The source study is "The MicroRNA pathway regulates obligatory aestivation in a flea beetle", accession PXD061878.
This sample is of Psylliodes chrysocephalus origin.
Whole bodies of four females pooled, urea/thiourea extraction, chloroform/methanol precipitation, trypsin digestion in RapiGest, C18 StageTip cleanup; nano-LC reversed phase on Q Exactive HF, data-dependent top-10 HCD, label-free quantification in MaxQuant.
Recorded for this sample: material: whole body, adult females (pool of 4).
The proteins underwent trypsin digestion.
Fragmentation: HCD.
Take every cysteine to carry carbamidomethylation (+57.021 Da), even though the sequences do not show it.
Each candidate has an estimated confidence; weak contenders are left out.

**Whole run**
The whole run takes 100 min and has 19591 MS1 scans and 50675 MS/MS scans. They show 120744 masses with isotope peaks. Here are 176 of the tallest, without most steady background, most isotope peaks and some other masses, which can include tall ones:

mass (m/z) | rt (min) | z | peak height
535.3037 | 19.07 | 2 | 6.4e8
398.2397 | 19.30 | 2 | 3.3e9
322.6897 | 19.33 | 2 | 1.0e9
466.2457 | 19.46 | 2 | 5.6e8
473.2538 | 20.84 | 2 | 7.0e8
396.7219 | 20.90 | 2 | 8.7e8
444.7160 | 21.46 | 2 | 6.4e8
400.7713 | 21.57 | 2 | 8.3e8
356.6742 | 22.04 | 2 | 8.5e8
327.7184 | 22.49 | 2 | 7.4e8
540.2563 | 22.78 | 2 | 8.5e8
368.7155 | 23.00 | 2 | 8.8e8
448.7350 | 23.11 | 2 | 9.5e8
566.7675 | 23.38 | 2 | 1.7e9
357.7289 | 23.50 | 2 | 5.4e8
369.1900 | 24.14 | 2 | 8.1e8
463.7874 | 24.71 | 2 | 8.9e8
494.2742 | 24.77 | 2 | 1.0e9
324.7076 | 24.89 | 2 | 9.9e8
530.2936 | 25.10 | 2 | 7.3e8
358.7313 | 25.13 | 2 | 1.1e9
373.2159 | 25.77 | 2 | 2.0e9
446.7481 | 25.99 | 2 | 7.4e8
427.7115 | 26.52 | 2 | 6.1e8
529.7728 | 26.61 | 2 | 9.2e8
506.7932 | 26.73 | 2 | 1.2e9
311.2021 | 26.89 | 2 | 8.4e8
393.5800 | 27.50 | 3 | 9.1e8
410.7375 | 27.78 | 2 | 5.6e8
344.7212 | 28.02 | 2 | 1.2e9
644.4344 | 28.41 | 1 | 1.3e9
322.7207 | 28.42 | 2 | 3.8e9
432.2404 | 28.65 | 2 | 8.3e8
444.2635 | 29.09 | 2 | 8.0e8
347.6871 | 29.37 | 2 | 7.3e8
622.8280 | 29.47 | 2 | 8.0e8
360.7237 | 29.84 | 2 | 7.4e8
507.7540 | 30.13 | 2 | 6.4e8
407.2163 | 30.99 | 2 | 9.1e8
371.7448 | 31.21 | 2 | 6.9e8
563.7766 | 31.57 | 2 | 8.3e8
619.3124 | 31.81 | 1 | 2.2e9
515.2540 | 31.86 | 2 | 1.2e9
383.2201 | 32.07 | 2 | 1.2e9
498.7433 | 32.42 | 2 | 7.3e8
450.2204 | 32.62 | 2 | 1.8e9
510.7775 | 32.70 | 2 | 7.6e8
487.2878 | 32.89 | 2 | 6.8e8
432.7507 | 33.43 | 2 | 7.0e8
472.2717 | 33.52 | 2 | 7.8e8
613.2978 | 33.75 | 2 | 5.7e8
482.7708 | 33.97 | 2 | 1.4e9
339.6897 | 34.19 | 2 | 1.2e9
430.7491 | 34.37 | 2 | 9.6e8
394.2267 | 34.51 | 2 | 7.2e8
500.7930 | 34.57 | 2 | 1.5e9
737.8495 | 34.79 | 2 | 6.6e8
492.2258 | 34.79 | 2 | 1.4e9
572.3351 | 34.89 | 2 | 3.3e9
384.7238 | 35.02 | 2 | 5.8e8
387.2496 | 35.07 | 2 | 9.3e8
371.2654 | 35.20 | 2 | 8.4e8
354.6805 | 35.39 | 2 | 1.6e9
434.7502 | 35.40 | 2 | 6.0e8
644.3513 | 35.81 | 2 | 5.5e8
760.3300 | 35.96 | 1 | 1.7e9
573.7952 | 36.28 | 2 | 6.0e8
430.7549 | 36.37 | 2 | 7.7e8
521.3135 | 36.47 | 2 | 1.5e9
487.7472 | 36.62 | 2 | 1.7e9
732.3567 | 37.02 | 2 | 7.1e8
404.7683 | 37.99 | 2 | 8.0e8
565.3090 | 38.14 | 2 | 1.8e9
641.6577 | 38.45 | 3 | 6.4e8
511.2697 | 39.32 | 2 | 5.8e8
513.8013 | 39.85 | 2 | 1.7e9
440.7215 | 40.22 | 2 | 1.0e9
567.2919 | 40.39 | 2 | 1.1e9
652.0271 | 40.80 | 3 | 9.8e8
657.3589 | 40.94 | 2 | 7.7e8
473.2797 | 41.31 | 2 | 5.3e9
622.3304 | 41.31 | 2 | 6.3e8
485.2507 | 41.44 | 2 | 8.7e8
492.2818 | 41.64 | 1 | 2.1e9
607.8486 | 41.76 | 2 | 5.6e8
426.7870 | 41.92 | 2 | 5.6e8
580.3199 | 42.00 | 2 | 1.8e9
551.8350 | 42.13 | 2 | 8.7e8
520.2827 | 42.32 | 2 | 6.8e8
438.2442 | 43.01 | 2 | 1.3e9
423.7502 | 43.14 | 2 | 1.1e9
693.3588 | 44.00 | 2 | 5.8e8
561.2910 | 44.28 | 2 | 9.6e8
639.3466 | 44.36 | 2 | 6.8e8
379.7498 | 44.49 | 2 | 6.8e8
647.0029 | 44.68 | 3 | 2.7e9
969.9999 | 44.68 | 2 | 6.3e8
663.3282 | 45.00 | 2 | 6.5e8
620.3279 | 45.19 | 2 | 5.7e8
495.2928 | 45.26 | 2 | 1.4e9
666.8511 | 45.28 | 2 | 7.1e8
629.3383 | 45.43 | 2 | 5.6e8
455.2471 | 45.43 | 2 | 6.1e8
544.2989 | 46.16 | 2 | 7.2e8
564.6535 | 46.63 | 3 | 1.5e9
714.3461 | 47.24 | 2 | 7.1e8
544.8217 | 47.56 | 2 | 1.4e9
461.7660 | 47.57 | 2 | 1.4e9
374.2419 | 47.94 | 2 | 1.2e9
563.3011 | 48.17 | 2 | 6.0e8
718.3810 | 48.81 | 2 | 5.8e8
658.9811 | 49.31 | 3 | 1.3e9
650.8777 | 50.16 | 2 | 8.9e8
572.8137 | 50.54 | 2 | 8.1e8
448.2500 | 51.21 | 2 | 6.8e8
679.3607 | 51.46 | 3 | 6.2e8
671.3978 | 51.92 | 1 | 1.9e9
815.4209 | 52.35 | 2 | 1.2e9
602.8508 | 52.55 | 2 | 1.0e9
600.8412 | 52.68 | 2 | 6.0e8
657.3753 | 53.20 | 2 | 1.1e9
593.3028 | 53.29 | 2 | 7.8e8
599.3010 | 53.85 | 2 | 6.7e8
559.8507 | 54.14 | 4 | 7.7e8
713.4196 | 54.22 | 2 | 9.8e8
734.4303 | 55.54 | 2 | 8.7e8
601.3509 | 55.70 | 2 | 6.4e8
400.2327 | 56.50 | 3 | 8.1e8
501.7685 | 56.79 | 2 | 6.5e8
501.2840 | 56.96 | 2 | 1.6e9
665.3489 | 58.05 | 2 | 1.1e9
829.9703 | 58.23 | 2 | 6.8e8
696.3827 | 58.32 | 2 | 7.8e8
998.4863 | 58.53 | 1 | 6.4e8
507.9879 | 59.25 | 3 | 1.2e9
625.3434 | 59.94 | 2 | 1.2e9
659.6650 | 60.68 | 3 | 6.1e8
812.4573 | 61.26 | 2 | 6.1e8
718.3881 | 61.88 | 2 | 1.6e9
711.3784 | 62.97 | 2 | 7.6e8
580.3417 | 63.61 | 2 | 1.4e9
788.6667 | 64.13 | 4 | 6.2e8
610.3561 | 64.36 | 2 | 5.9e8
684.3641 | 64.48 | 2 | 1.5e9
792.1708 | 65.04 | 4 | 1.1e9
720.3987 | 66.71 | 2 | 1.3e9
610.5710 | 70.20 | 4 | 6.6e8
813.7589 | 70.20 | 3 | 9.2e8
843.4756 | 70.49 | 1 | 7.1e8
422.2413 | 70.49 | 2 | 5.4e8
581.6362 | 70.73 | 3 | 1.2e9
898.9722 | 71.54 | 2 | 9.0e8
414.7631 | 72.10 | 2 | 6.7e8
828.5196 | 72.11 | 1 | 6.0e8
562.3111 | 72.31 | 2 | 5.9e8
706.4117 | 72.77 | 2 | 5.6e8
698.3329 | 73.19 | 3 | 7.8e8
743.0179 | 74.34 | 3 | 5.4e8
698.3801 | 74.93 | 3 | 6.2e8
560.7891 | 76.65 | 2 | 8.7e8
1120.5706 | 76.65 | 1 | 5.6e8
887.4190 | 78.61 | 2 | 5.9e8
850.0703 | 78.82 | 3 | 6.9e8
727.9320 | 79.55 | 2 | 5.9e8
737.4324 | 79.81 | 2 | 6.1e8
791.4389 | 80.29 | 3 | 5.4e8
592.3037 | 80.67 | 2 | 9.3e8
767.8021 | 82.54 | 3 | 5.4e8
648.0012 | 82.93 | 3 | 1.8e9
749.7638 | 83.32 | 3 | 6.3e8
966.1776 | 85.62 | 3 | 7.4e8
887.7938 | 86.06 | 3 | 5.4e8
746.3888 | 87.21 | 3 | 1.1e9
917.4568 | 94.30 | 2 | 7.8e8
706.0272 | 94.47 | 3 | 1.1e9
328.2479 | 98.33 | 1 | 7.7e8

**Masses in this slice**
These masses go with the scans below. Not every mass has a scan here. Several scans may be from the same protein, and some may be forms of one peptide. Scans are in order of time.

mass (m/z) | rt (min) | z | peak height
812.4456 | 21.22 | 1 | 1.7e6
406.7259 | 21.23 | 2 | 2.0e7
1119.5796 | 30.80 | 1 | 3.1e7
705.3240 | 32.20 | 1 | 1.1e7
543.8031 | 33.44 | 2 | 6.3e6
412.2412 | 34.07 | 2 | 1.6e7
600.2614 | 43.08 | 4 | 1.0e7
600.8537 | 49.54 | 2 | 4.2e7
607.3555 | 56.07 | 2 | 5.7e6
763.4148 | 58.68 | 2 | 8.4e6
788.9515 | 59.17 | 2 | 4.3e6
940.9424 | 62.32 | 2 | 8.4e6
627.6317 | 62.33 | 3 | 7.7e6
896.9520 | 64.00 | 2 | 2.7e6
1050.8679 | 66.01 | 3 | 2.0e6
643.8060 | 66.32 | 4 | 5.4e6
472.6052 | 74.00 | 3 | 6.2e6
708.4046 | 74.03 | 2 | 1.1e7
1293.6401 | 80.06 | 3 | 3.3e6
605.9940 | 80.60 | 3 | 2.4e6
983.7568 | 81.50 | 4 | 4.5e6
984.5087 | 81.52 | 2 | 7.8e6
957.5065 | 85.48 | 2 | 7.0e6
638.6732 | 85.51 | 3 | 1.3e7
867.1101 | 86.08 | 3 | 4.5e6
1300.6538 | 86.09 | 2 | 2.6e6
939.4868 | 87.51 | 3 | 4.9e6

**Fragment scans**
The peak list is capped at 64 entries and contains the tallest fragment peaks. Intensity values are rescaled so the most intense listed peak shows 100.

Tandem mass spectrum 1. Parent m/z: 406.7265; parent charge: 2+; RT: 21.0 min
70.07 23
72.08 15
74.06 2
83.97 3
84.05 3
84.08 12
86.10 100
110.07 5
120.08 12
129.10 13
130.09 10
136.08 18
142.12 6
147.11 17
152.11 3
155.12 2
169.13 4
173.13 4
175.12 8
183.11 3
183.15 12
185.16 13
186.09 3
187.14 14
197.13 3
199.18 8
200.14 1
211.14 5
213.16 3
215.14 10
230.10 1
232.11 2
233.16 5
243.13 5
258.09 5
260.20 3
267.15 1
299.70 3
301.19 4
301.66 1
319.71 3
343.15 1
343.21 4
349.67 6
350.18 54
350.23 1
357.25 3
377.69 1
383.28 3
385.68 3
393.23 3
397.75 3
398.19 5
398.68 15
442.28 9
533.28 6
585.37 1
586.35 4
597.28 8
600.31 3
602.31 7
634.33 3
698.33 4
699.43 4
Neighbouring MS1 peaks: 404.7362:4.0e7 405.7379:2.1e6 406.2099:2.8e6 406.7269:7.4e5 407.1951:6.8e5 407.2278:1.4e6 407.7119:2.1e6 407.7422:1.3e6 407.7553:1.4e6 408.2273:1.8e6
Ions assigned: {"y1 +R": 175.12, "y3 +AP": 343.21, "y4 +V": 442.28, "y5 +C": 602.31, "y5 2+": 301.66, "y6 2+ +P": 350.18, "b2 +LP": 211.14, "a2": 183.15, "int(PC-CO)": 230.10, "int(PC)": 258.09, "P immonium": 70.07, "V immonium": 72.08, "L/I immonium": 86.10}
Top hit: LPCVAPR
Probability correct: 95%
Protein: Uncharacterized protein (PSYICH_LOCUS14967, A0A9P0D756)

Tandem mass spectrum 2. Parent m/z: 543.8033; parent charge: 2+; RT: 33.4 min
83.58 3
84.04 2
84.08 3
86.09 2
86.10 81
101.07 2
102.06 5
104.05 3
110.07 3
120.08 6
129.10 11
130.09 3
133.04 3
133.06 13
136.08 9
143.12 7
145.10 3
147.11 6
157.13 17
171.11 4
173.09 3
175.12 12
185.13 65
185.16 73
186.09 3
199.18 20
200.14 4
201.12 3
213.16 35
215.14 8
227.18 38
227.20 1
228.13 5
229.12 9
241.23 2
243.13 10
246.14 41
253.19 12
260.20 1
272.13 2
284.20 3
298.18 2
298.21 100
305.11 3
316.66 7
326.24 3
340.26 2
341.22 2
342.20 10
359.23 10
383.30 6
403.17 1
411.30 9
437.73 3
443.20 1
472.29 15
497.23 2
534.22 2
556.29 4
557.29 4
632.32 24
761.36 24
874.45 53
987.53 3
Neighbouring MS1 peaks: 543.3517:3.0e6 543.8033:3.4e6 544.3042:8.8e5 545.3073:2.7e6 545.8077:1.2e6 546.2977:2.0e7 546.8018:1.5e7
Ions assigned: {"y1 +R": 175.12, "y4 +PSI": 472.29, "y5 +C": 632.32, "y5 2+": 316.66, "y6 +E": 761.36, "y7 +L": 874.45, "y7 2+": 437.73, "y8 +I": 987.53, "b2 +VI": 213.16, "b3 +L": 326.24, "y4-NH3 2+": 228.13, "a2": 185.16, "int(IL-CO)": 199.18, "int(SI)": 201.12, "int(LE-CO)": 215.14, "int(IL)": 227.18, "int(LE)": 243.13, "int(PSI)": 298.18, "int(LEC)": 403.17, "E-H2O immonium": 84.04, "L/I immonium": 86.10, "E immonium": 102.06, "C(cam) immonium": 133.04}
Top hit: VILECPSIR
Probability correct: 99%
Protein: Coatomer subunit gamma (PSYICH_LOCUS15667, A0A9P0DBH8)

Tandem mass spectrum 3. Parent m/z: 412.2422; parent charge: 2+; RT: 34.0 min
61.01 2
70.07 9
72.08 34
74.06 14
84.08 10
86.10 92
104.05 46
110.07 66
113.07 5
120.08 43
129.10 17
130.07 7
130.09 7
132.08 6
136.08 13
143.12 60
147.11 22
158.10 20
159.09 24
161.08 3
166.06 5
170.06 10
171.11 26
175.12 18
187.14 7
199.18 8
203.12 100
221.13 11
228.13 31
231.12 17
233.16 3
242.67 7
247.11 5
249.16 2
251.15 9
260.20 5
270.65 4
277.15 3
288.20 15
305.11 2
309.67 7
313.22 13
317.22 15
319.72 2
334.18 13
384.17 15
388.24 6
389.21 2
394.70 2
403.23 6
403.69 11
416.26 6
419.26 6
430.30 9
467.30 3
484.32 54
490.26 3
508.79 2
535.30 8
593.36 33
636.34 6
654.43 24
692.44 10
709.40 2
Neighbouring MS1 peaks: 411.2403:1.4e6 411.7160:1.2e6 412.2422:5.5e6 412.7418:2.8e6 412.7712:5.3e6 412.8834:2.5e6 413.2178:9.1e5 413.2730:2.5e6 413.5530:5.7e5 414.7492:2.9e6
Ions assigned: {"y1 +K": 147.11, "y2 +I": 260.20, "y3 +G": 317.22, "y4 +L": 430.30, "y5 +Y": 593.36, "y6 +V": 692.44, "b2 +MV": 231.12, "y1-H2O": 129.10, "y1-NH3": 130.09, "a2": 203.12, "int(YLG)": 334.18, "V immonium": 72.08, "K-NH3 immonium": 84.08, "L/I immonium": 86.10, "M immonium": 104.05, "Y immonium": 136.08}
Top hit: MVYLGIK
Probability correct: 99%
Protein: Coatomer subunit gamma (PSYICH_LOCUS15667, A0A9P0DBH8)

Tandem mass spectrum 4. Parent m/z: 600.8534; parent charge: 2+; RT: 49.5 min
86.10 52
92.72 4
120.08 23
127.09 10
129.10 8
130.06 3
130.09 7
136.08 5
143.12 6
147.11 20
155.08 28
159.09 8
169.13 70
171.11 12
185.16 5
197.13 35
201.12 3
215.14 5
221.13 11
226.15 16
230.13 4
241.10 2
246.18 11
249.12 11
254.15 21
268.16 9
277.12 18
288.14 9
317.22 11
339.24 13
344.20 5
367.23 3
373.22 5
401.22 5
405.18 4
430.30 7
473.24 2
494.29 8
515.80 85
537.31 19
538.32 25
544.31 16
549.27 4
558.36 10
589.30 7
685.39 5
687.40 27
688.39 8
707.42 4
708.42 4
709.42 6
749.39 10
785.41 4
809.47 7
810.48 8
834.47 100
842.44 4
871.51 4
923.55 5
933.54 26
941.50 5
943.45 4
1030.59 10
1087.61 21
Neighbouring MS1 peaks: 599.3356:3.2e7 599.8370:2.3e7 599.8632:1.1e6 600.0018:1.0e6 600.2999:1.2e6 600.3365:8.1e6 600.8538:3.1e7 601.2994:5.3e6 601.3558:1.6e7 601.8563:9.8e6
Ions assigned: {"y1 +K": 147.11, "y2 +V": 246.18, "y3 +A": 317.22, "y4 +L": 430.30, "y5 +Q": 558.36, "y6 +E": 687.40, "y7 +F": 834.47, "y8 +V": 933.54, "y9 +P": 1030.59, "y9 2+": 515.80, "y10 +G": 1087.61, "y10 2+": 544.31, "b2 +IG": 171.11, "b3 +P": 268.16, "b4 +V": 367.23, "y1-H2O": 129.10, "y1-NH3": 130.09, "a2": 143.12, "a4": 339.24, "int(GP-CO)": 127.09, "int(GP)": 155.08, "int(PV-CO)": 169.13, "int(PV)": 197.13, "int(FE-CO)": 249.12, "int(GPV)": 254.15, "int(FE)": 277.12, "int(PVF)": 344.20, "int(GPVF)": 401.22, "int(FEQ)": 405.18, "int(PVFE)": 473.24, "L/I immonium": 86.10, "F immonium": 120.08}
Top hit: IGPVFEQLAVK
Probability correct: 99%
Protein: Thioredoxin-like protein 1 (PSYICH_LOCUS8621, A0A9P0D274)

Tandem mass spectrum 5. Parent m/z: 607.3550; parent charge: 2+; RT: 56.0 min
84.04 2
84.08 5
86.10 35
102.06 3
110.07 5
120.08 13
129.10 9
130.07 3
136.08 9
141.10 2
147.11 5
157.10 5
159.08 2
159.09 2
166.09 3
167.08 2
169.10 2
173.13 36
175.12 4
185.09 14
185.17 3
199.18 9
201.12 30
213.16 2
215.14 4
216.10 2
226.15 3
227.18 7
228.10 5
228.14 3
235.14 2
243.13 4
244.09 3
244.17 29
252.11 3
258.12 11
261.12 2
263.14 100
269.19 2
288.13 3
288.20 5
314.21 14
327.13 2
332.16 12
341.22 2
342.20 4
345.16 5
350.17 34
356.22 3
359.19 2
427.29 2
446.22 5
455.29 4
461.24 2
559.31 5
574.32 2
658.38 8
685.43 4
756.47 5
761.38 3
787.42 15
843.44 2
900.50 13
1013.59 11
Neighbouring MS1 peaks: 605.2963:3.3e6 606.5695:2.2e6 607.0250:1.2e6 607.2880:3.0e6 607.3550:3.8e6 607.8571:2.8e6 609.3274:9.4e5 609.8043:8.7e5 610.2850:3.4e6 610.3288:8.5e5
Ions assigned: {"y1 +K": 147.11, "y2 +P": 244.17, "y3 +D": 359.19, "y4 +S": 446.22, "y5 +I": 559.31, "y6 +V": 658.38, "y7 +E": 787.42, "y8 +L": 900.50, "y9 +I": 1013.59, "b2 +SI": 201.12, "b3 +I": 314.21, "b4 +L": 427.29, "y1-H2O": 129.10, "y2-H2O": 226.15, "a2": 173.13, "int(LEV)": 342.20, "int(ILE)": 356.22, "int(ILEV)": 455.29, "E-H2O immonium": 84.04, "K-NH3 immonium": 84.08, "L/I immonium": 86.10, "E immonium": 102.06}
Top hit: SIILEVISDPK
Probability correct: 99%
Protein: UDP-glucuronosyltransferase (PSYICH_LOCUS7756, A0A9P0GC86)

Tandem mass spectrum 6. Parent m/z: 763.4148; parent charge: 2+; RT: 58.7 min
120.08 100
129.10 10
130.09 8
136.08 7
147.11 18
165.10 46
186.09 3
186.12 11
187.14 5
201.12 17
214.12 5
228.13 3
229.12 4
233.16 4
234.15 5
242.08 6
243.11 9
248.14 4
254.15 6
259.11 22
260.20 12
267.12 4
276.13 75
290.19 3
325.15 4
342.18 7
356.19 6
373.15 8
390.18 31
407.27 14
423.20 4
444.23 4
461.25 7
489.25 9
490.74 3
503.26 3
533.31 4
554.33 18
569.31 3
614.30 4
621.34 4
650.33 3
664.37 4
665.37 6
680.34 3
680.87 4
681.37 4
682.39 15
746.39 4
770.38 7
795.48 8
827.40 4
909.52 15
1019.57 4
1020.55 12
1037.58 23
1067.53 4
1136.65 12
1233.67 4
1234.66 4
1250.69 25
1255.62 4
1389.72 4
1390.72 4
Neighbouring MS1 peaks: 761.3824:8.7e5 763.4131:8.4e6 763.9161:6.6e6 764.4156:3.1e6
Ions assigned: {"y1 +K": 147.11, "y2 +I": 260.20, "y3 +F": 407.27, "y4 +F": 554.33, "y5 +Q": 682.39, "y6 +I": 795.48, "y7 +N": 909.52, "y8 +Q": 1037.58, "y9 +V": 1136.65, "y10 +N": 1250.69, "b2 +FQ": 276.13, "b3 +N": 390.18, "b4 +V": 489.25, "y1-H2O": 129.10, "y1-NH3": 130.09, "y8-NH3": 1020.55, "y10-NH3": 1233.67, "b2-NH3": 259.11, "b3-NH3": 373.15, "b7-NH3": 827.40, "a2": 248.14, "a4": 461.25, "int(NV-CO)": 186.12, "int(NV)": 214.12, "int(VQ)": 228.13, "int(QN)": 243.11, "int(QNV)": 342.18, "int(QNI)": 356.19, "int(QFF)": 423.20, "int(NIQF)": 503.26, "F immonium": 120.08, "y10-NH3 M+1": 1234.66}
Top hit: FQNVQNIQFFIK
Probability correct: 99%
Protein: Thioredoxin-like protein 1 (PSYICH_LOCUS8621, A0A9P0D274)

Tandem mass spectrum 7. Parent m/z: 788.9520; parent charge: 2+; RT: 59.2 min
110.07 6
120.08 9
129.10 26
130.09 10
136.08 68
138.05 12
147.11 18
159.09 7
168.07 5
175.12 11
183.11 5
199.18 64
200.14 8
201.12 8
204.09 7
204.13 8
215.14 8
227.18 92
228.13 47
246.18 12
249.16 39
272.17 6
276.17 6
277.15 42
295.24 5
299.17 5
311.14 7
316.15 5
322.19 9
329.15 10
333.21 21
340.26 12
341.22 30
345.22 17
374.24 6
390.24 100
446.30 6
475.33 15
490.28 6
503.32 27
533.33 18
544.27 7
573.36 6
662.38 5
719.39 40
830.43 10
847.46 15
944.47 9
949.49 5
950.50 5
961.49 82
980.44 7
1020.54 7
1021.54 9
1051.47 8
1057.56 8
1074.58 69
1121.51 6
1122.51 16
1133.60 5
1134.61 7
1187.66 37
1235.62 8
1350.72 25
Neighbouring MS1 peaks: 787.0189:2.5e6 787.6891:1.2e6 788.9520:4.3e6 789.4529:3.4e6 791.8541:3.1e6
Ions assigned: {"y1 +K": 147.11, "y2 +V": 246.18, "y3 +S": 333.21, "y4 +L": 446.30, "y5 +S": 533.33, "y7 +GE": 719.39, "y8 +Q": 847.46, "y9 +N": 961.49, "y10 +L": 1074.58, "y11 +L": 1187.66, "y12 +Y": 1350.72, "b2 +LL": 227.18, "b3 +Y": 390.24, "b4 +L": 503.32, "y1-H2O": 129.10, "y1-NH3": 130.09, "y8-NH3": 830.43, "y9-NH3": 944.47, "a2": 199.18, "a4": 475.33, "int(SL-H2O)": 183.11, "int(LN-CO)": 200.14, "int(SL)": 201.12, "int(LN)": 228.13, "int(LY-CO)": 249.16, "int(LY)": 277.15, "int(LLN)": 341.22, "Y immonium": 136.08}
Top hit: LLYLLNQGESLSVK
Probability correct: 99%
Protein: Coatomer subunit gamma (PSYICH_LOCUS15667, A0A9P0DBH8)

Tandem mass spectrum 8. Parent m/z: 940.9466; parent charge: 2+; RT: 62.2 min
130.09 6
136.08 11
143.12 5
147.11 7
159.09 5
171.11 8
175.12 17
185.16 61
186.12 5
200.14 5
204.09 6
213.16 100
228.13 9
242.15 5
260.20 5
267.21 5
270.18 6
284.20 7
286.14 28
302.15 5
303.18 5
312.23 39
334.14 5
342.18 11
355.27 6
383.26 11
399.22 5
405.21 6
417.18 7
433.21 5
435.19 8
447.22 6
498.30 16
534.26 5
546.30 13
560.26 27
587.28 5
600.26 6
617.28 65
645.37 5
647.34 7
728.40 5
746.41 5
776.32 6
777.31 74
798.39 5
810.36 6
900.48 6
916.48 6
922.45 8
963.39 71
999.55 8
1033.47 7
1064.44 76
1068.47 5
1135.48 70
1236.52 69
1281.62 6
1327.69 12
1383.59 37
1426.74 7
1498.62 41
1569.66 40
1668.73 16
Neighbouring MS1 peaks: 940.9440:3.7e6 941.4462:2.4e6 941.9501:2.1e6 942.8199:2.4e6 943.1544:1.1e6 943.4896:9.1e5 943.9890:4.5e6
Ions assigned: {"y1 +R": 175.12, "y2 +Q": 303.18, "y4 +PC": 560.26, "y5 +G": 617.28, "y6 +C": 777.31, "y7 +W": 963.39, "y8 +T": 1064.44, "y9 +A": 1135.48, "y10 +T": 1236.52, "y11 +F": 1383.59, "y12 +D": 1498.62, "y13 +A": 1569.66, "y14 +V": 1668.73, "b2 +LV": 213.16, "b3 +V": 312.23, "b4 +A": 383.26, "b5 +D": 498.30, "b6 +F": 645.37, "b7 +T": 746.41, "y5-NH3": 600.26, "y13-H2O 2+": 776.32, "b7-H2O": 728.40, "b9-H2O": 900.48, "a2": 185.16, "a4": 355.27, "int(VA-CO)": 143.12, "int(VA)": 171.11, "int(VVA)": 270.18, "int(VAD)": 286.14, "int(ADF)": 334.14, "int(VADF)": 433.21, "int(ADFT)": 435.19, "W immonium": 159.09}
Top hit: LVVADFTATWCGPCQR
Probability correct: 99%
Protein: Thioredoxin-like protein 1 (PSYICH_LOCUS8621, A0A9P0D274)

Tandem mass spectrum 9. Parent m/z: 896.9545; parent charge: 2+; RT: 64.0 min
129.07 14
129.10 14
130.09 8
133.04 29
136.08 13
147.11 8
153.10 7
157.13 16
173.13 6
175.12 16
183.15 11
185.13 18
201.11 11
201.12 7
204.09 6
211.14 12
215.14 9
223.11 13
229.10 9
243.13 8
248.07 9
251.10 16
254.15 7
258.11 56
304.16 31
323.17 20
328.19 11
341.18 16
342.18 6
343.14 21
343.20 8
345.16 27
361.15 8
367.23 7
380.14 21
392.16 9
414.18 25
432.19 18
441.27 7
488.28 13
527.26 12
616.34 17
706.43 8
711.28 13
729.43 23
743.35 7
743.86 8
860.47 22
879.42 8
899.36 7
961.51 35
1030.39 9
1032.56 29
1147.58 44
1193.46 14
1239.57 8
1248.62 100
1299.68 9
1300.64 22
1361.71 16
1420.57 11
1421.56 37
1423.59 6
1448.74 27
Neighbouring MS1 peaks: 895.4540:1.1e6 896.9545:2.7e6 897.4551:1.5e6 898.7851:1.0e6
Ions assigned: {"y1 +R": 175.12, "y2 +E": 304.16, "y4 +AI": 488.28, "y5 +Q": 616.34, "y6 +L": 729.43, "y7 +M": 860.47, "y8 +T": 961.51, "y9 +A": 1032.56, "y10 +D": 1147.58, "y11 +T": 1248.62, "y12 +I": 1361.71, "y13 +S": 1448.74, "b2 +AL": 185.13, "b3 +C": 345.16, "b4 +S": 432.19, "b4-H2O": 414.18, "b5-H2O": 527.26, "b7-H2O": 743.35, "a2": 157.13, "int(SI-CO)": 173.13, "int(SI)": 201.12, "int(IT)": 215.14, "int(IE)": 243.13, "int(CS)": 248.07, "int(LCS-H2O)": 343.14, "int(LCS)": 361.15, "C(cam) immonium": 133.04}
Top hit: ALCSITDATMLQAIER
Probability correct: 99%
Protein: Coatomer subunit gamma (PSYICH_LOCUS15667, A0A9P0DBH8)

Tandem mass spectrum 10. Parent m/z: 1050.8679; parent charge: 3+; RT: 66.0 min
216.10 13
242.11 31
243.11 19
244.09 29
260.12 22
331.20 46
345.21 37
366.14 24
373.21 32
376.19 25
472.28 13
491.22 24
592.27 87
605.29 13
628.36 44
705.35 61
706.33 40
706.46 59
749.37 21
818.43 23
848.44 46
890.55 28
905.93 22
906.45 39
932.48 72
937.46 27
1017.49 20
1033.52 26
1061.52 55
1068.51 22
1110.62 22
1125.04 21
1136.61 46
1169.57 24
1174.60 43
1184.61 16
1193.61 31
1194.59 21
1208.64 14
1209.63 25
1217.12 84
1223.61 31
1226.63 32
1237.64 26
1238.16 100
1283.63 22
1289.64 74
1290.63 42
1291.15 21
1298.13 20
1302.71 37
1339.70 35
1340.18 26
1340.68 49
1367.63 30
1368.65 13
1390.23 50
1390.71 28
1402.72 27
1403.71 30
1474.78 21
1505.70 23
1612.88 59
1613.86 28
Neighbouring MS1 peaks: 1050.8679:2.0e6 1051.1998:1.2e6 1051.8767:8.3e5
Ions assigned: {"y3 +SNR": 376.19, "y4 +D": 491.22, "y5 +T": 592.27, "y6 +I": 705.35, "y7 +L": 818.43, "y8 +N": 932.48, "y9 +E": 1061.52, "y10 +L": 1174.60, "y11 +D": 1289.64, "y12 +L": 1402.72, "y24 2+": 1298.13, "b13": 1302.71, "b15 +TA": 1474.78, "b23 2+": 1223.61}
Top hit: TLNQVAISHPAAVTACNLDLENLITDSNR
Probability correct: 90%
Protein: Coatomer subunit gamma (PSYICH_LOCUS15667, A0A9P0DBH8)

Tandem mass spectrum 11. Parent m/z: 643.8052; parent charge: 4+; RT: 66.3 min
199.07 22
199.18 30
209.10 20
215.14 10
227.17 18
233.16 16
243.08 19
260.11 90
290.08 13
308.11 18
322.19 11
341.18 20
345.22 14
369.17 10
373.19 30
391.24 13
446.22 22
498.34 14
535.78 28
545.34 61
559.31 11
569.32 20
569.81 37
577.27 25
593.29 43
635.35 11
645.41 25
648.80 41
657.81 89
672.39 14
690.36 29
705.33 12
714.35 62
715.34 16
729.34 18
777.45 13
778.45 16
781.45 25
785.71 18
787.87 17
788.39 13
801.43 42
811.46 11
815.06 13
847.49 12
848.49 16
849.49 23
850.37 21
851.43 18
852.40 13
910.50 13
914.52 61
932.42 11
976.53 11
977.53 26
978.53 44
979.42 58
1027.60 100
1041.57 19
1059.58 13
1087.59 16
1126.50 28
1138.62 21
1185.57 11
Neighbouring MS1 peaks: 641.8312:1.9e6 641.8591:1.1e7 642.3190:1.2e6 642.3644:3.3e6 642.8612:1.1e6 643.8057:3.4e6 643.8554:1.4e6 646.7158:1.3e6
Ions assigned: {"y3 +AVR": 345.22, "y5 +SL": 545.34, "y7 2+ +HV": 391.24, "y8 +E": 910.50, "y9 2+ +C": 535.78, "y10 +D": 1185.57, "y10 2+": 593.29, "y11 2+ +E": 657.81, "y12 2+ +I": 714.35, "y14 2+ +EF": 852.40, "y15 2+ +C": 932.42, "y17 3+ +HL": 705.33, "y20 3+ +GLA": 785.71, "y11-H2O 2+": 648.80, "b2-H2O": 199.07, "b4-H2O": 369.17, "b6-H2O": 577.27, "b7-H2O": 690.36, "b9-H2O": 979.42, "b10-H2O": 1126.50, "int(LAH)": 322.19}
Top hit: ESGLAHLCEFIEDCEHVSLAVR via the M+1 peak
Probability correct: 99%
Protein: Coatomer subunit gamma (PSYICH_LOCUS15667, A0A9P0DBH8)

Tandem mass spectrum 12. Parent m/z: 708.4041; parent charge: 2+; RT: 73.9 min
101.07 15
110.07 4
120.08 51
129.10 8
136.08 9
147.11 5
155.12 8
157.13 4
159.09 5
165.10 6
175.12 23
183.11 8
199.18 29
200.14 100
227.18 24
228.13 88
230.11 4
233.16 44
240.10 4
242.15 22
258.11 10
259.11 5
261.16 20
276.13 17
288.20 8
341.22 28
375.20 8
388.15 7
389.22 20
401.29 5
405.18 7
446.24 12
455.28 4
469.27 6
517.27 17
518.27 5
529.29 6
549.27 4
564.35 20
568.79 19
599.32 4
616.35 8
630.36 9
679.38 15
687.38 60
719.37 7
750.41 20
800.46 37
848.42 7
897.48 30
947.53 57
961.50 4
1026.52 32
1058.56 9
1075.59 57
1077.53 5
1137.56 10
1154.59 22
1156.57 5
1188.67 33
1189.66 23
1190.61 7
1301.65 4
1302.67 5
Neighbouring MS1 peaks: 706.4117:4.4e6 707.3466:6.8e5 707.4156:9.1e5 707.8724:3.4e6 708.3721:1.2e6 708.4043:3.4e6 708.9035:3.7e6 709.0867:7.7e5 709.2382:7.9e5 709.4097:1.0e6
Ions assigned: {"y1 +R": 175.12, "y3 +AE": 375.20, "y4 +A": 446.24, "y5 +A": 517.27, "y6 +L": 630.36, "y7 +G": 687.38, "y8 +L": 800.46, "y9 +F": 947.53, "y10 +Q": 1075.59, "y11 +I": 1188.67, "b2 +NI": 228.13, "b3 +I": 341.22, "b4 +Q": 469.27, "b5 +F": 616.35, "y10-NH3": 1058.56, "y10-H2O 2+": 529.29, "b5-NH3": 599.32, "a2": 200.14, "int(II-CO)": 199.18, "int(II)": 227.18, "int(IQ)": 242.15, "int(QF)": 276.13, "Q immonium": 101.07, "F immonium": 120.08}
Top hit: NIIQFLGLAAAER
Probability correct: 99%
Protein: Coatomer subunit gamma (PSYICH_LOCUS15667, A0A9P0DBH8)
Probable second peptide in the scan: IFQEFADYILR, 2+, precursor 707.87. Ions: b2 261.16, y2 288.20, b3 389.22, y3 401.29, y4 564.35, y5 679.38, y6 750.41, y7 897.48, y8 1026.52, y9 1154.59, y10 1301.65

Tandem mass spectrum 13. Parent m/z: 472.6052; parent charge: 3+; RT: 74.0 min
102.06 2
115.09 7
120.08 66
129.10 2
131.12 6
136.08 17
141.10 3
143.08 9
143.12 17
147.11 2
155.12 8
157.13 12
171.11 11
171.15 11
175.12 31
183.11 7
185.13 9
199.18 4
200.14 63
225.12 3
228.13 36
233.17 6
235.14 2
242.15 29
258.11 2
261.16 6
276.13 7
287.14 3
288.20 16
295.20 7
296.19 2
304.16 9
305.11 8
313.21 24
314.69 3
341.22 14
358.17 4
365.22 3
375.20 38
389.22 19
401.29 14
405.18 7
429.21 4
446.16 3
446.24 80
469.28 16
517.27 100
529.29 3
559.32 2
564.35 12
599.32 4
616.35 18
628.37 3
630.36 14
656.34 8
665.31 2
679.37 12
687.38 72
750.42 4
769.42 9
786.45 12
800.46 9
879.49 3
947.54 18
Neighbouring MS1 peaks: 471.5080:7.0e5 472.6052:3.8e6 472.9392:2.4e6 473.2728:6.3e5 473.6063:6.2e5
Same neutral mass as scan 12, in a different charge state and at about the same time. Shared peaks include scan 12's y1, y3, y4, y5, y6, y7, y8 and y9.
Ions assigned: {"y1 +R": 175.12, "y2 +E": 304.16, "y3 +A": 375.20, "y4 +A": 446.24, "y5 +A": 517.27, "y6 +L": 630.36, "y7 +G": 687.38, "y8 +L": 800.46, "y9 +F": 947.54, "b2 +NI": 228.13, "b3 +I": 341.22, "b4 +Q": 469.28, "b5 +F": 616.35, "b7 +LG": 786.45, "y2-NH3": 287.14, "y3-NH3": 358.17, "y4-NH3": 429.21, "y10-H2O 2+": 529.29, "b5-NH3": 599.32, "b7-NH3": 769.42, "a2": 200.14, "int(AA-CO)": 115.09, "int(AA)": 143.08, "int(LG-CO)": 143.12, "int(LA-CO)": 157.13, "int(LG)": 171.11, "int(LA)": 185.13, "int(FL-CO)": 233.17, "int(IQ)": 242.15, "int(FL)": 261.16, "int(QF)": 276.13, "int(IQF)": 389.22, "E immonium": 102.06, "F immonium": 120.08}
Top hit: NIIQFLGLAAAER
Probability correct: 99%
Protein: Coatomer subunit gamma (PSYICH_LOCUS15667, A0A9P0DBH8)

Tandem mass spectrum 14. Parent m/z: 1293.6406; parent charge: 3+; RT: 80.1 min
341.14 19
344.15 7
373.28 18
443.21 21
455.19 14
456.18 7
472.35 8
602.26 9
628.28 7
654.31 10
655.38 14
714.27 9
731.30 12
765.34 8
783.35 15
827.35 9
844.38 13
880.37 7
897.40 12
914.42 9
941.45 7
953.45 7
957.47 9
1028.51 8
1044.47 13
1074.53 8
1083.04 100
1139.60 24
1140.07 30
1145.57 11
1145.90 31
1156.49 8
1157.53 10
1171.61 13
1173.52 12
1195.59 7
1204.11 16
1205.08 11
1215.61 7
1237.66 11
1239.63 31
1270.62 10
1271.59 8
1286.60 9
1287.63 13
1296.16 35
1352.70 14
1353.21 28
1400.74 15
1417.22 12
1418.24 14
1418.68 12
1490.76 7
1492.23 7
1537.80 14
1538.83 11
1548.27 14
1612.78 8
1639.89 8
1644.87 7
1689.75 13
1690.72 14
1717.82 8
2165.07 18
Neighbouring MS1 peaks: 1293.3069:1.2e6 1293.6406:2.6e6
Ions assigned: {"y3 +ILK": 373.28, "y4 +V": 472.35, "y11": 1237.66, "y12 +Y": 1400.74, "y13 +H": 1537.80, "y18": 2165.07, "y18 2+": 1083.04, "y19 2+ +I": 1139.60, "y20 2+ +E": 1204.11, "y21 2+ +A": 1239.63, "y22 2+ +L": 1296.16, "y23 2+ +I": 1352.70, "y24 2+ +E": 1417.22, "y25 2+ +F": 1490.76, "y29 2+": 1717.82, "b4": 443.21, "b6 +PN": 654.31, "b7 +E": 783.35, "b8 +N": 897.40, "b9 +F": 1044.47, "b10 +E": 1173.52, "b11 +I": 1286.60, "y18-NH3 2+": 1074.53, "y20-NH3 2+": 1195.59, "y22-NH3 2+": 1287.63, "b7-H2O": 765.34, "b8-NH3": 880.37, "b10-NH3": 1156.49, "int(PNE)": 341.14, "int(DLD)": 344.15, "int(PNEN)": 455.19, "int(DPNE)": 456.18, "int(PNENF)": 602.26, "int(PCEQL)": 628.28, "int(PNENFE)": 731.30, "y23 2+ M+1": 1353.21}
Top hit: VDLDPNENFEILAEIPCEQLHYNQTGTTYVILK via the M+2 peak
Probability correct: 99%
Protein: Coatomer subunit gamma (PSYICH_LOCUS15667, A0A9P0DBH8)

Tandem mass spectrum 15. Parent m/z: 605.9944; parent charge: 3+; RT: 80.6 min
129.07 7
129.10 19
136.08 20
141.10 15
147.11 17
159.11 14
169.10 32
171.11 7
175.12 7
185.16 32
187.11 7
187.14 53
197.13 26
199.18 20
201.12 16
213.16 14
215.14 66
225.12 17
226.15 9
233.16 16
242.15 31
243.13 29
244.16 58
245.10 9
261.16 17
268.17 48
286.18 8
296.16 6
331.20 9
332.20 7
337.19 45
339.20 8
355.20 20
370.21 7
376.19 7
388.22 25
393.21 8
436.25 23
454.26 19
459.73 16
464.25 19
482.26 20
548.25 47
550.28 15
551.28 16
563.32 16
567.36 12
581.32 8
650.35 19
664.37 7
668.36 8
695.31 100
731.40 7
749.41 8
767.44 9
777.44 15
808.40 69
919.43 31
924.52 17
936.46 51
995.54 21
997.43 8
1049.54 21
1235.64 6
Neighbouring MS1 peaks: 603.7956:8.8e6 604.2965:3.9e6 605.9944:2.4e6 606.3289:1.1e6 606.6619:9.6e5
Ions assigned: {"y1 +K": 147.11, "y2 +P": 244.16, "y3 +S": 331.20, "y4 +G": 388.22, "y5 +C": 548.25, "y6 +F": 695.31, "y7 +L": 808.40, "y8 +Q": 936.46, "y9 +L": 1049.54, "y11 +SV": 1235.64, "b2 +EL": 243.13, "b5 +APA": 482.26, "b6 +V": 581.32, "b7 +S": 668.36, "b8 +V": 767.44, "y1-H2O": 129.10, "y2-H2O": 226.15, "y4-H2O": 370.21, "y8-NH3": 919.43, "y8-H2O 2+": 459.73, "b2-H2O": 225.12, "b3-H2O": 296.16, "b4-H2O": 393.21, "b5-H2O": 464.25, "b6-H2O": 563.32, "b7-H2O": 650.35, "b8-H2O": 749.41, "a2": 215.14, "a3": 286.18, "a5": 454.26, "int(AP-CO)": 141.10, "int(VS-CO)": 159.11, "int(AP)": 169.10, "int(AV)": 171.11, "int(VL-CO)": 185.16, "int(VS)": 187.11, "int(VL)": 213.16, "int(LF-CO)": 233.16, "int(LQ)": 242.15, "int(LF)": 261.16, "int(PAV)": 268.17, "int(APAV)": 339.20, "int(PAVS)": 355.20}
Top hit: ELAPAVSVLQLFCGSPK
Probability correct: 99%
Protein: Coatomer subunit gamma (PSYICH_LOCUS15667, A0A9P0DBH8)

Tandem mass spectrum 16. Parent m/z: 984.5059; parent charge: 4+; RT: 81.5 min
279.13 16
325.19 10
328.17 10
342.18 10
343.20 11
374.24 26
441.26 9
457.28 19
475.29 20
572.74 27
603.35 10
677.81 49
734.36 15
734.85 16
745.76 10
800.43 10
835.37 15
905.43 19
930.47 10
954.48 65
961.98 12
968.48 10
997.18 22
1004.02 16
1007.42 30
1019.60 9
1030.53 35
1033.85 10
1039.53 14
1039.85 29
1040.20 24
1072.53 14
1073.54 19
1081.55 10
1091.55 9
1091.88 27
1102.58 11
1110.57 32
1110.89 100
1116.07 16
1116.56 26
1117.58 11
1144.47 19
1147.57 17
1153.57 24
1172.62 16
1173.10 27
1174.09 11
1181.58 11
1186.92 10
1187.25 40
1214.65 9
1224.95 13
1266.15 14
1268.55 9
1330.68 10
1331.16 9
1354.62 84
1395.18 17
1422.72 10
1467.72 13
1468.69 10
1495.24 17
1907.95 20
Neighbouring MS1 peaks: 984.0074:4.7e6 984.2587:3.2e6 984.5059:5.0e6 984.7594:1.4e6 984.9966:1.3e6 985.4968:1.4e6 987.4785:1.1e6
Ions assigned: {"y7": 835.37, "y9 +GD": 1007.42, "y10 +H": 1144.47, "y10 2+": 572.74, "y12 +PI": 1354.62, "y12 2+": 677.81, "y13 +L": 1467.72, "y13 2+": 734.36, "y17": 1907.95, "y17 2+": 954.48, "y18 2+ +V": 1004.02, "y19 2+ +H": 1072.53, "y20 2+ +S": 1116.07, "y21 2+ +I": 1172.62, "y28 3+": 1039.53, "y30 3+ +GV": 1091.55, "y31 3+ +G": 1110.57, "y33 3+ +TQ": 1186.92, "b3 +LFI": 374.24, "b4 +T": 475.29, "b5 +Q": 603.35, "b4-H2O": 457.28, "int(ITQ-H2O)": 325.19, "int(VPM)": 328.17, "int(QGGV)": 342.18, "int(ITQ)": 343.20, "y13 2+ M+1": 734.85, "y30 3+ M+1": 1091.88, "y31 3+ M+1": 1110.89, "y20 2+ M+1": 1116.56, "y33 3+ M+1": 1187.25}
Top hit: LFITQGGVQSLEESVISHVPMVILPIHGDQESNAMR via the M+3 peak
Probability correct: 65%
Runners-up: LFITQGGVQ[Deamidated]SLEESVISHVPMVILPIHGDQESNAMR via the M+2 peak (prob. 20%); another sequence or form (prob. 15%)
The 1 Da shift has two readings: isotope or deamidation.
Protein: UDP-glucuronosyltransferase (PSYICH_LOCUS7756, A0A9P0GC86)

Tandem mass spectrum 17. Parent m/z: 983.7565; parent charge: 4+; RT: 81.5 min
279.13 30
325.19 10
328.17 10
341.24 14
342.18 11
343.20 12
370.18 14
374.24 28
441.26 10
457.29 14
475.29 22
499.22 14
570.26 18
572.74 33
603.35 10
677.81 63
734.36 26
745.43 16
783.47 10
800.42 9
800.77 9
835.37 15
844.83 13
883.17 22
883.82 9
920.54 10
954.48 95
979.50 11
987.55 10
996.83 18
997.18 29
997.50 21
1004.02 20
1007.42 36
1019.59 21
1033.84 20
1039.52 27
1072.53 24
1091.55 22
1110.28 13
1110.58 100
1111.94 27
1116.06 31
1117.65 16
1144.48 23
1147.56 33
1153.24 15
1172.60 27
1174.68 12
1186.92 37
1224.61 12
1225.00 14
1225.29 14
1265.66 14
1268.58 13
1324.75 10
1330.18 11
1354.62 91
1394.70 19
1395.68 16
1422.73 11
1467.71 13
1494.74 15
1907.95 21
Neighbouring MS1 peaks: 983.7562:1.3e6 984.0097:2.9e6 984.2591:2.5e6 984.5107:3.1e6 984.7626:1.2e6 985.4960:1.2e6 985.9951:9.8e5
Ions assigned: {"y7": 835.37, "y9 +GD": 1007.42, "y10 +H": 1144.48, "y10 2+": 572.74, "y12 +PI": 1354.62, "y12 2+": 677.81, "y13 +L": 1467.71, "y13 2+": 734.36, "y17": 1907.95, "y17 2+": 954.48, "y18 2+ +V": 1004.02, "y19 2+ +H": 1072.53, "y20 2+ +S": 1116.06, "y21 2+ +I": 1172.60, "y23 2+ +SV": 1265.66, "y24 2+ +E": 1330.18, "y25 2+ +E": 1394.70, "y27 2+ +SL": 1494.74, "y27 3+": 996.83, "y28 3+ +Q": 1039.52, "y30 3+ +GV": 1091.55, "y31 3+ +G": 1110.58, "y32 3+ +Q": 1153.24, "y33 3+ +T": 1186.92, "y34 3+ +I": 1224.61, "b3 +LFI": 374.24, "b4 +T": 475.29, "b5 +Q": 603.35, "b4-H2O": 457.29, "prec-NH3 4+": 979.50, "int(ITQ-H2O)": 325.19, "int(VPM)": 328.17, "int(QGGV)": 342.18, "int(ITQ)": 343.20}
Top hit: LFITQGGVQSLEESVISHVPMVILPIHGDQESNAMR
Probability correct: 99%
Protein: UDP-glucuronosyltransferase (PSYICH_LOCUS7756, A0A9P0GC86)

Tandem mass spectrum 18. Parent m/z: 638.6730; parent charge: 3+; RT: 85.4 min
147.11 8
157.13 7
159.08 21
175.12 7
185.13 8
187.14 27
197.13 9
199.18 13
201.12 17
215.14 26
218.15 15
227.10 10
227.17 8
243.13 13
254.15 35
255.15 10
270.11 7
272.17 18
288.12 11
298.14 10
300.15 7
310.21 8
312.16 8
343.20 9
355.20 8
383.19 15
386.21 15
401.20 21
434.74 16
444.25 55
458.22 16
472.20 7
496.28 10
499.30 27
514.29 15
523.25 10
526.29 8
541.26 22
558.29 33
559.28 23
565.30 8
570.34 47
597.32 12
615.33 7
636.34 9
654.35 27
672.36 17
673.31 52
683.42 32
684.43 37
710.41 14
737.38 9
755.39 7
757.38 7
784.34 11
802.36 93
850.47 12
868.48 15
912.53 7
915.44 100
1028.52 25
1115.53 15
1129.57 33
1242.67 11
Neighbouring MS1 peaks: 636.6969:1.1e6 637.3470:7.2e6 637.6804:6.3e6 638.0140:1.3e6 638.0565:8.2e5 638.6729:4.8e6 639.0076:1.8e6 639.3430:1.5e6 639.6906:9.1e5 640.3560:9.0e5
Ions assigned: {"y1 +K": 147.11, "y2 +A": 218.15, "y4 +PE": 444.25, "y5 +N": 558.29, "y6 +D": 673.31, "y7 +E": 802.36, "y8 +I": 915.44, "y9 +I": 1028.52, "y10 +T": 1129.57, "y10 2+": 565.30, "y11 +I": 1242.67, "b2 +AS": 159.08, "b4 +IA": 343.20, "b5 +D": 458.22, "b6 +T": 559.28, "b7 +I": 672.36, "y2-NH3": 201.12, "y7-H2O": 784.34, "b3-H2O": 254.15, "b6-H2O": 541.26, "b7-H2O": 654.35, "b9-H2O": 868.48, "int(IA-CO)": 157.13, "int(IA)": 185.13, "int(TI-CO)": 187.14, "int(TI-H2O)": 197.13, "int(II-CO)": 199.18, "int(TI)": 215.14, "int(PE)": 227.10, "int(II)": 227.17, "int(IE)": 243.13, "int(ADT-H2O)": 270.11, "int(ADT)": 288.12, "int(PEA)": 298.14, "int(IAD)": 300.15, "int(IEDN)": 472.20}
Top hit: ASIADTIITIIEDNPEAK
Probability correct: 99%
Protein: Coatomer subunit gamma (PSYICH_LOCUS15667, A0A9P0DBH8)
Probable second peptide in the scan: VSVDLQDIEDILALNPR, 3+, precursor 637.35. Ions: y1 175.12, y3 386.21, b4 401.20, y4 499.30, b5 514.29, y5 570.34, y6 683.42

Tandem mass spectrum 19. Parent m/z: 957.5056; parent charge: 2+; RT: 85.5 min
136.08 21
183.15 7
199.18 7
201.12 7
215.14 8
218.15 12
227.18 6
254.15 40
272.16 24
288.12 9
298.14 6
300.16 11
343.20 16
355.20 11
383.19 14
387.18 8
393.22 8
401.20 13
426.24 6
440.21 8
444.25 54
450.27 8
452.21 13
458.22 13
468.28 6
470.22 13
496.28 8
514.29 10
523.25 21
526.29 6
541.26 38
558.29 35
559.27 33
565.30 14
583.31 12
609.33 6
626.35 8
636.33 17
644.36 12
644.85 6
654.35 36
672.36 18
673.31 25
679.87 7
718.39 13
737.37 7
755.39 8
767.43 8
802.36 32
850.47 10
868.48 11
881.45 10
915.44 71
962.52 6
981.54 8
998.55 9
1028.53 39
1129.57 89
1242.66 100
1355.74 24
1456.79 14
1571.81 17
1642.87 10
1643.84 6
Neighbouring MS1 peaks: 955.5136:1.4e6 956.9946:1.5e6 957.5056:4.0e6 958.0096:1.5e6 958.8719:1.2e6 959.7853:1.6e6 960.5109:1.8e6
The same neutral mass as scan 18, at another charge and at about the same time. Recurring here: that scan's y4, y5, y6, y7, y8, y9, y10 and y11.
Ions assigned: {"y2 +AK": 218.15, "y4 +PE": 444.25, "y5 +N": 558.29, "y6 +D": 673.31, "y7 +E": 802.36, "y8 +I": 915.44, "y9 +I": 1028.53, "y10 +T": 1129.57, "y11 +I": 1242.66, "y12 +I": 1355.74, "y13 +T": 1456.79, "y14 +D": 1571.81, "b3 +ASI": 272.16, "b4 +A": 343.20, "b5 +D": 458.22, "b6 +T": 559.27, "b7 +I": 672.36, "y2-NH3": 201.12, "y4-H2O": 426.24, "b3-H2O": 254.15, "b5-H2O": 440.21, "b6-H2O": 541.26, "b7-H2O": 654.35, "b8-H2O": 767.43, "b9-H2O": 868.48, "a7": 644.36, "int(II-CO)": 199.18, "int(TI)": 215.14, "int(II)": 227.18, "int(ADT)": 288.12, "int(PEA)": 298.14, "int(IAD)": 300.16, "int(IADT)": 401.20}
Top hit: ASIADTIITIIEDNPEAK
Probability correct: 99%
Protein: Coatomer subunit gamma (PSYICH_LOCUS15667, A0A9P0DBH8)

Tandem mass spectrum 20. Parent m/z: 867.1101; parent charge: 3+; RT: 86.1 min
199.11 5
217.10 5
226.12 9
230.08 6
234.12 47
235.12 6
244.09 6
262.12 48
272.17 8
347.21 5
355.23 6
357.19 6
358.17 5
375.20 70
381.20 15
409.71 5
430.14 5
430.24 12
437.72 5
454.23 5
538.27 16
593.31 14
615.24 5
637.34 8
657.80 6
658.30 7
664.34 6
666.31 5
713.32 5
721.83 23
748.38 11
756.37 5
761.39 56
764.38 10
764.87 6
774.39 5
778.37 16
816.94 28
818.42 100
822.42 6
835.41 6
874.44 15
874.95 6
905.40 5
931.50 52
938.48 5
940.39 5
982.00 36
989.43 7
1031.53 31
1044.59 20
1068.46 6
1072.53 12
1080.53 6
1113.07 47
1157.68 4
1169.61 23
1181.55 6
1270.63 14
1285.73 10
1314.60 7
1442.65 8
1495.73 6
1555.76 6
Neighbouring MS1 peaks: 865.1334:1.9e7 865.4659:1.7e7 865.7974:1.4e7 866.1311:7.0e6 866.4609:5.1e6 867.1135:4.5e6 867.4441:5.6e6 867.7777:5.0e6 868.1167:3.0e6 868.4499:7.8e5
Ions assigned: {"y8": 874.44, "y8 2+": 437.72, "y10 +PT": 1072.53, "y12 +PT": 1270.63, "y15 2+ +PGA": 748.38, "b2 +DN": 230.08, "b4-H2O": 430.14}
Top hit: DNMSIVLIAFPGAPTPTPEAVMAEK
Probability correct: 60%
Runners-up: another sequence or form (prob. 40%)
Protein: PPM-type phosphatase domain-containing protein (PSYICH_LOCUS10926, A0A9P0GIQ8), if the peptide is right

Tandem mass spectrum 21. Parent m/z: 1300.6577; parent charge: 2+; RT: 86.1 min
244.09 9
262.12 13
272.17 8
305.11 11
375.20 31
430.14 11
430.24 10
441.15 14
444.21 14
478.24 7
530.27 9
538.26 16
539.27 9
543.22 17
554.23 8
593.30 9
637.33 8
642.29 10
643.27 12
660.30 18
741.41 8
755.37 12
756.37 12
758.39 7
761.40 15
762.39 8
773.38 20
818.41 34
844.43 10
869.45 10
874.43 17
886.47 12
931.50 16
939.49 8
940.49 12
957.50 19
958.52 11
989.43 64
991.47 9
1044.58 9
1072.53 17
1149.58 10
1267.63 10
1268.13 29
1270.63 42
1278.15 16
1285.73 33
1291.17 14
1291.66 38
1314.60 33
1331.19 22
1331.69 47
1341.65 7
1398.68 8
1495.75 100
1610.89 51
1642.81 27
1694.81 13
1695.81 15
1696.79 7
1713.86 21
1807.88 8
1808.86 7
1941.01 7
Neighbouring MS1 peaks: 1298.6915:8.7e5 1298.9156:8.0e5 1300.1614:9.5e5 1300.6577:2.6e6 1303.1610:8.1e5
Ions assigned: {"y4": 478.24, "y8": 874.43, "y10 +PT": 1072.53, "y12 +PT": 1270.63, "y13 +A": 1341.65, "y14 +G": 1398.68, "y15 +P": 1495.75, "y16 +F": 1642.81, "y17 +A": 1713.86, "b6": 660.30, "b7 +L": 773.38, "b8 +I": 886.47, "b9 +A": 957.50, "y17-H2O": 1695.81, "b4-H2O": 430.14, "b5-H2O": 543.22, "b6-H2O": 642.29, "b6-NH3": 643.27, "b7-H2O": 755.37, "b7-NH3": 756.37, "b8-NH3": 869.45, "b9-H2O": 939.49, "b9-NH3": 940.49, "prec-H2O 2+": 1291.17, "prec-NH3 2+": 1291.66}
Top hit: DNMSIVLIAFPGAPTPTPEAVMAEK via the M+1 peak
Probability correct: 90%
Protein: PPM-type phosphatase domain-containing protein (PSYICH_LOCUS10926, A0A9P0GIQ8)

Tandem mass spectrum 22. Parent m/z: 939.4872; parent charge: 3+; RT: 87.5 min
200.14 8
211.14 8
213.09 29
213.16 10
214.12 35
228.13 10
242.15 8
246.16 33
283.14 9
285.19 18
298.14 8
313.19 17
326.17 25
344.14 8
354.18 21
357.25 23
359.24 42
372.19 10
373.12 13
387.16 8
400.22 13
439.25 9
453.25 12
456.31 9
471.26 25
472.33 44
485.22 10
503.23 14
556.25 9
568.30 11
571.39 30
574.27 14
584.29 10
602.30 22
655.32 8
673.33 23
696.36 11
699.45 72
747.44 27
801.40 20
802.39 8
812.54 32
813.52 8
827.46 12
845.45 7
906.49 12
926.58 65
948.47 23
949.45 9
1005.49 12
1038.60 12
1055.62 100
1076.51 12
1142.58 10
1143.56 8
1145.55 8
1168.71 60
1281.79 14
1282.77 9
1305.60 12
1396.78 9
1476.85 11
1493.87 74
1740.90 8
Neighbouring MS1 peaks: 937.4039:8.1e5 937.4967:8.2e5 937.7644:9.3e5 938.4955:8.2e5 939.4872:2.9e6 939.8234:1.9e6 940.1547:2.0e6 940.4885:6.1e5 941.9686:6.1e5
Ions assigned: {"y2 +AR": 246.16, "y3 +L": 359.24, "y4 +L": 472.33, "y5 +V": 571.39, "y6 +Q": 699.45, "y7 +I": 812.54, "y8 +N": 926.58, "y9 +E": 1055.62, "y10 +L": 1168.71, "y11 +L": 1281.79, "y13 +PD": 1493.87, "y13 2+": 747.44, "y14 2+ +C": 827.46, "y16 2+ +AS": 906.49, "b3 +AAA": 214.12, "b4 +V": 313.19, "b5 +S": 400.22, "b6 +A": 471.26, "b7 +M": 602.30, "b8 +A": 673.33, "b9 +Q": 801.40, "b10 +F": 948.47, "b11 +G": 1005.49, "y9-NH3": 1038.60, "y13-NH3": 1476.85, "b6-H2O": 453.25, "b7-H2O": 584.29, "b8-H2O": 655.32, "b13-H2O": 1145.55, "int(NI-CO)": 200.14, "int(PD)": 213.09, "int(VL)": 213.16, "int(NI)": 228.13, "int(PDL)": 326.17, "int(CPD)": 373.12, "int(PDLLE)": 568.30}
Top hit: AAAVSAMAQFGASCPDLLENIQVLLAR
Probability correct: 99%
Protein: Coatomer subunit gamma (PSYICH_LOCUS15667, A0A9P0DBH8)

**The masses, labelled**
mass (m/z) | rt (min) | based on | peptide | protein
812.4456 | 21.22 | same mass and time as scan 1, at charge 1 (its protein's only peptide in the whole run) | LPCVAPR | Uncharacterized protein (A0A9P0D756) (rests on one peptide)
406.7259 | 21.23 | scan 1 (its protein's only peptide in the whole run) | LPCVAPR | Uncharacterized protein (A0A9P0D756) (rests on one peptide)
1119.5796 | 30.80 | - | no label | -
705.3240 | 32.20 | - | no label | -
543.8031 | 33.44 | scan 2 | VILECPSIR | Coatomer subunit gamma (A0A9P0DBH8)
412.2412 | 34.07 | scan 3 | MVYLGIK | Coatomer subunit gamma (A0A9P0DBH8)
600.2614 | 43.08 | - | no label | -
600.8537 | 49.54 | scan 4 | IGPVFEQLAVK | Thioredoxin-like protein 1 (A0A9P0D274)
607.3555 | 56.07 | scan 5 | SIILEVISDPK | UDP-glucuronosyltransferase (A0A9P0GC86)
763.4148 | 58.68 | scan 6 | FQNVQNIQFFIK | Thioredoxin-like protein 1 (A0A9P0D274)
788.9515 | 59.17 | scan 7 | LLYLLNQGESLSVK | Coatomer subunit gamma (A0A9P0DBH8)
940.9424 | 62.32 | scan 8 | LVVADFTATWCGPCQR | Thioredoxin-like protein 1 (A0A9P0D274)
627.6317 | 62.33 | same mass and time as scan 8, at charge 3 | LVVADFTATWCGPCQR | Thioredoxin-like protein 1 (A0A9P0D274)
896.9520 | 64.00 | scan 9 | ALCSITDATMLQAIER | Coatomer subunit gamma (A0A9P0DBH8)
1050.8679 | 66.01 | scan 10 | TLNQVAISHPAAVTACNLDLENLITDSNR | Coatomer subunit gamma (A0A9P0DBH8)
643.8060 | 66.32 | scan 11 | ESGLAHLCEFIEDCEHVSLAVR via the M+1 peak | Coatomer subunit gamma (A0A9P0DBH8)
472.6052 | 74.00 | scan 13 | NIIQFLGLAAAER | Coatomer subunit gamma (A0A9P0DBH8)
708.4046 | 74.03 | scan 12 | NIIQFLGLAAAER | Coatomer subunit gamma (A0A9P0DBH8)
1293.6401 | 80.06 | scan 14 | VDLDPNENFEILAEIPCEQLHYNQTGTTYVILK via the M+2 peak | Coatomer subunit gamma (A0A9P0DBH8)
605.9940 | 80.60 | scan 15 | ELAPAVSVLQLFCGSPK | Coatomer subunit gamma (A0A9P0DBH8)
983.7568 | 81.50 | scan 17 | LFITQGGVQSLEESVISHVPMVILPIHGDQESNAMR | UDP-glucuronosyltransferase (A0A9P0GC86)
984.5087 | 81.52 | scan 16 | LFITQGGVQSLEESVISHVPMVILPIHGDQESNAMR via the M+3 peak (uncertain) | UDP-glucuronosyltransferase (A0A9P0GC86)
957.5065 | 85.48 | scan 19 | ASIADTIITIIEDNPEAK | Coatomer subunit gamma (A0A9P0DBH8)
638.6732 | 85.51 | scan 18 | ASIADTIITIIEDNPEAK | Coatomer subunit gamma (A0A9P0DBH8)
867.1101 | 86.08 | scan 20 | DNMSIVLIAFPGAPTPTPEAVMAEK (uncertain) | PPM-type phosphatase domain-containing protein (A0A9P0GIQ8), if the peptide is right
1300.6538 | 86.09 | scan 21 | DNMSIVLIAFPGAPTPTPEAVMAEK via the M+1 peak | PPM-type phosphatase domain-containing protein (A0A9P0GIQ8)
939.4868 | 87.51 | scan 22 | AAAVSAMAQFGASCPDLLENIQVLLAR | Coatomer subunit gamma (A0A9P0DBH8)

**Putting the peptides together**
- Scans 2, 3, 7, 9, 10, 11, 12, 13, 14, 15, 18, 19 and 22: 11 peptides of Coatomer subunit gamma (PSYICH_LOCUS15667, A0A9P0DBH8). These scans cover residues 51-64, 87-93, 127-142, 284-300, 310-338, 415-454, 480-515, 682-714 and 808-820 of its 879 residues.
- Scans 4, 6 and 8: 3 peptides of Thioredoxin-like protein 1 (PSYICH_LOCUS8621, A0A9P0D274). These scans cover residues 24-50 and 234-245 of its 285 residues.
- Scans 5, 16 and 17: 2 peptides of UDP-glucuronosyltransferase (PSYICH_LOCUS7756, A0A9P0GC86). These scans cover residues 353-388 and 411-421 of its 515 residues.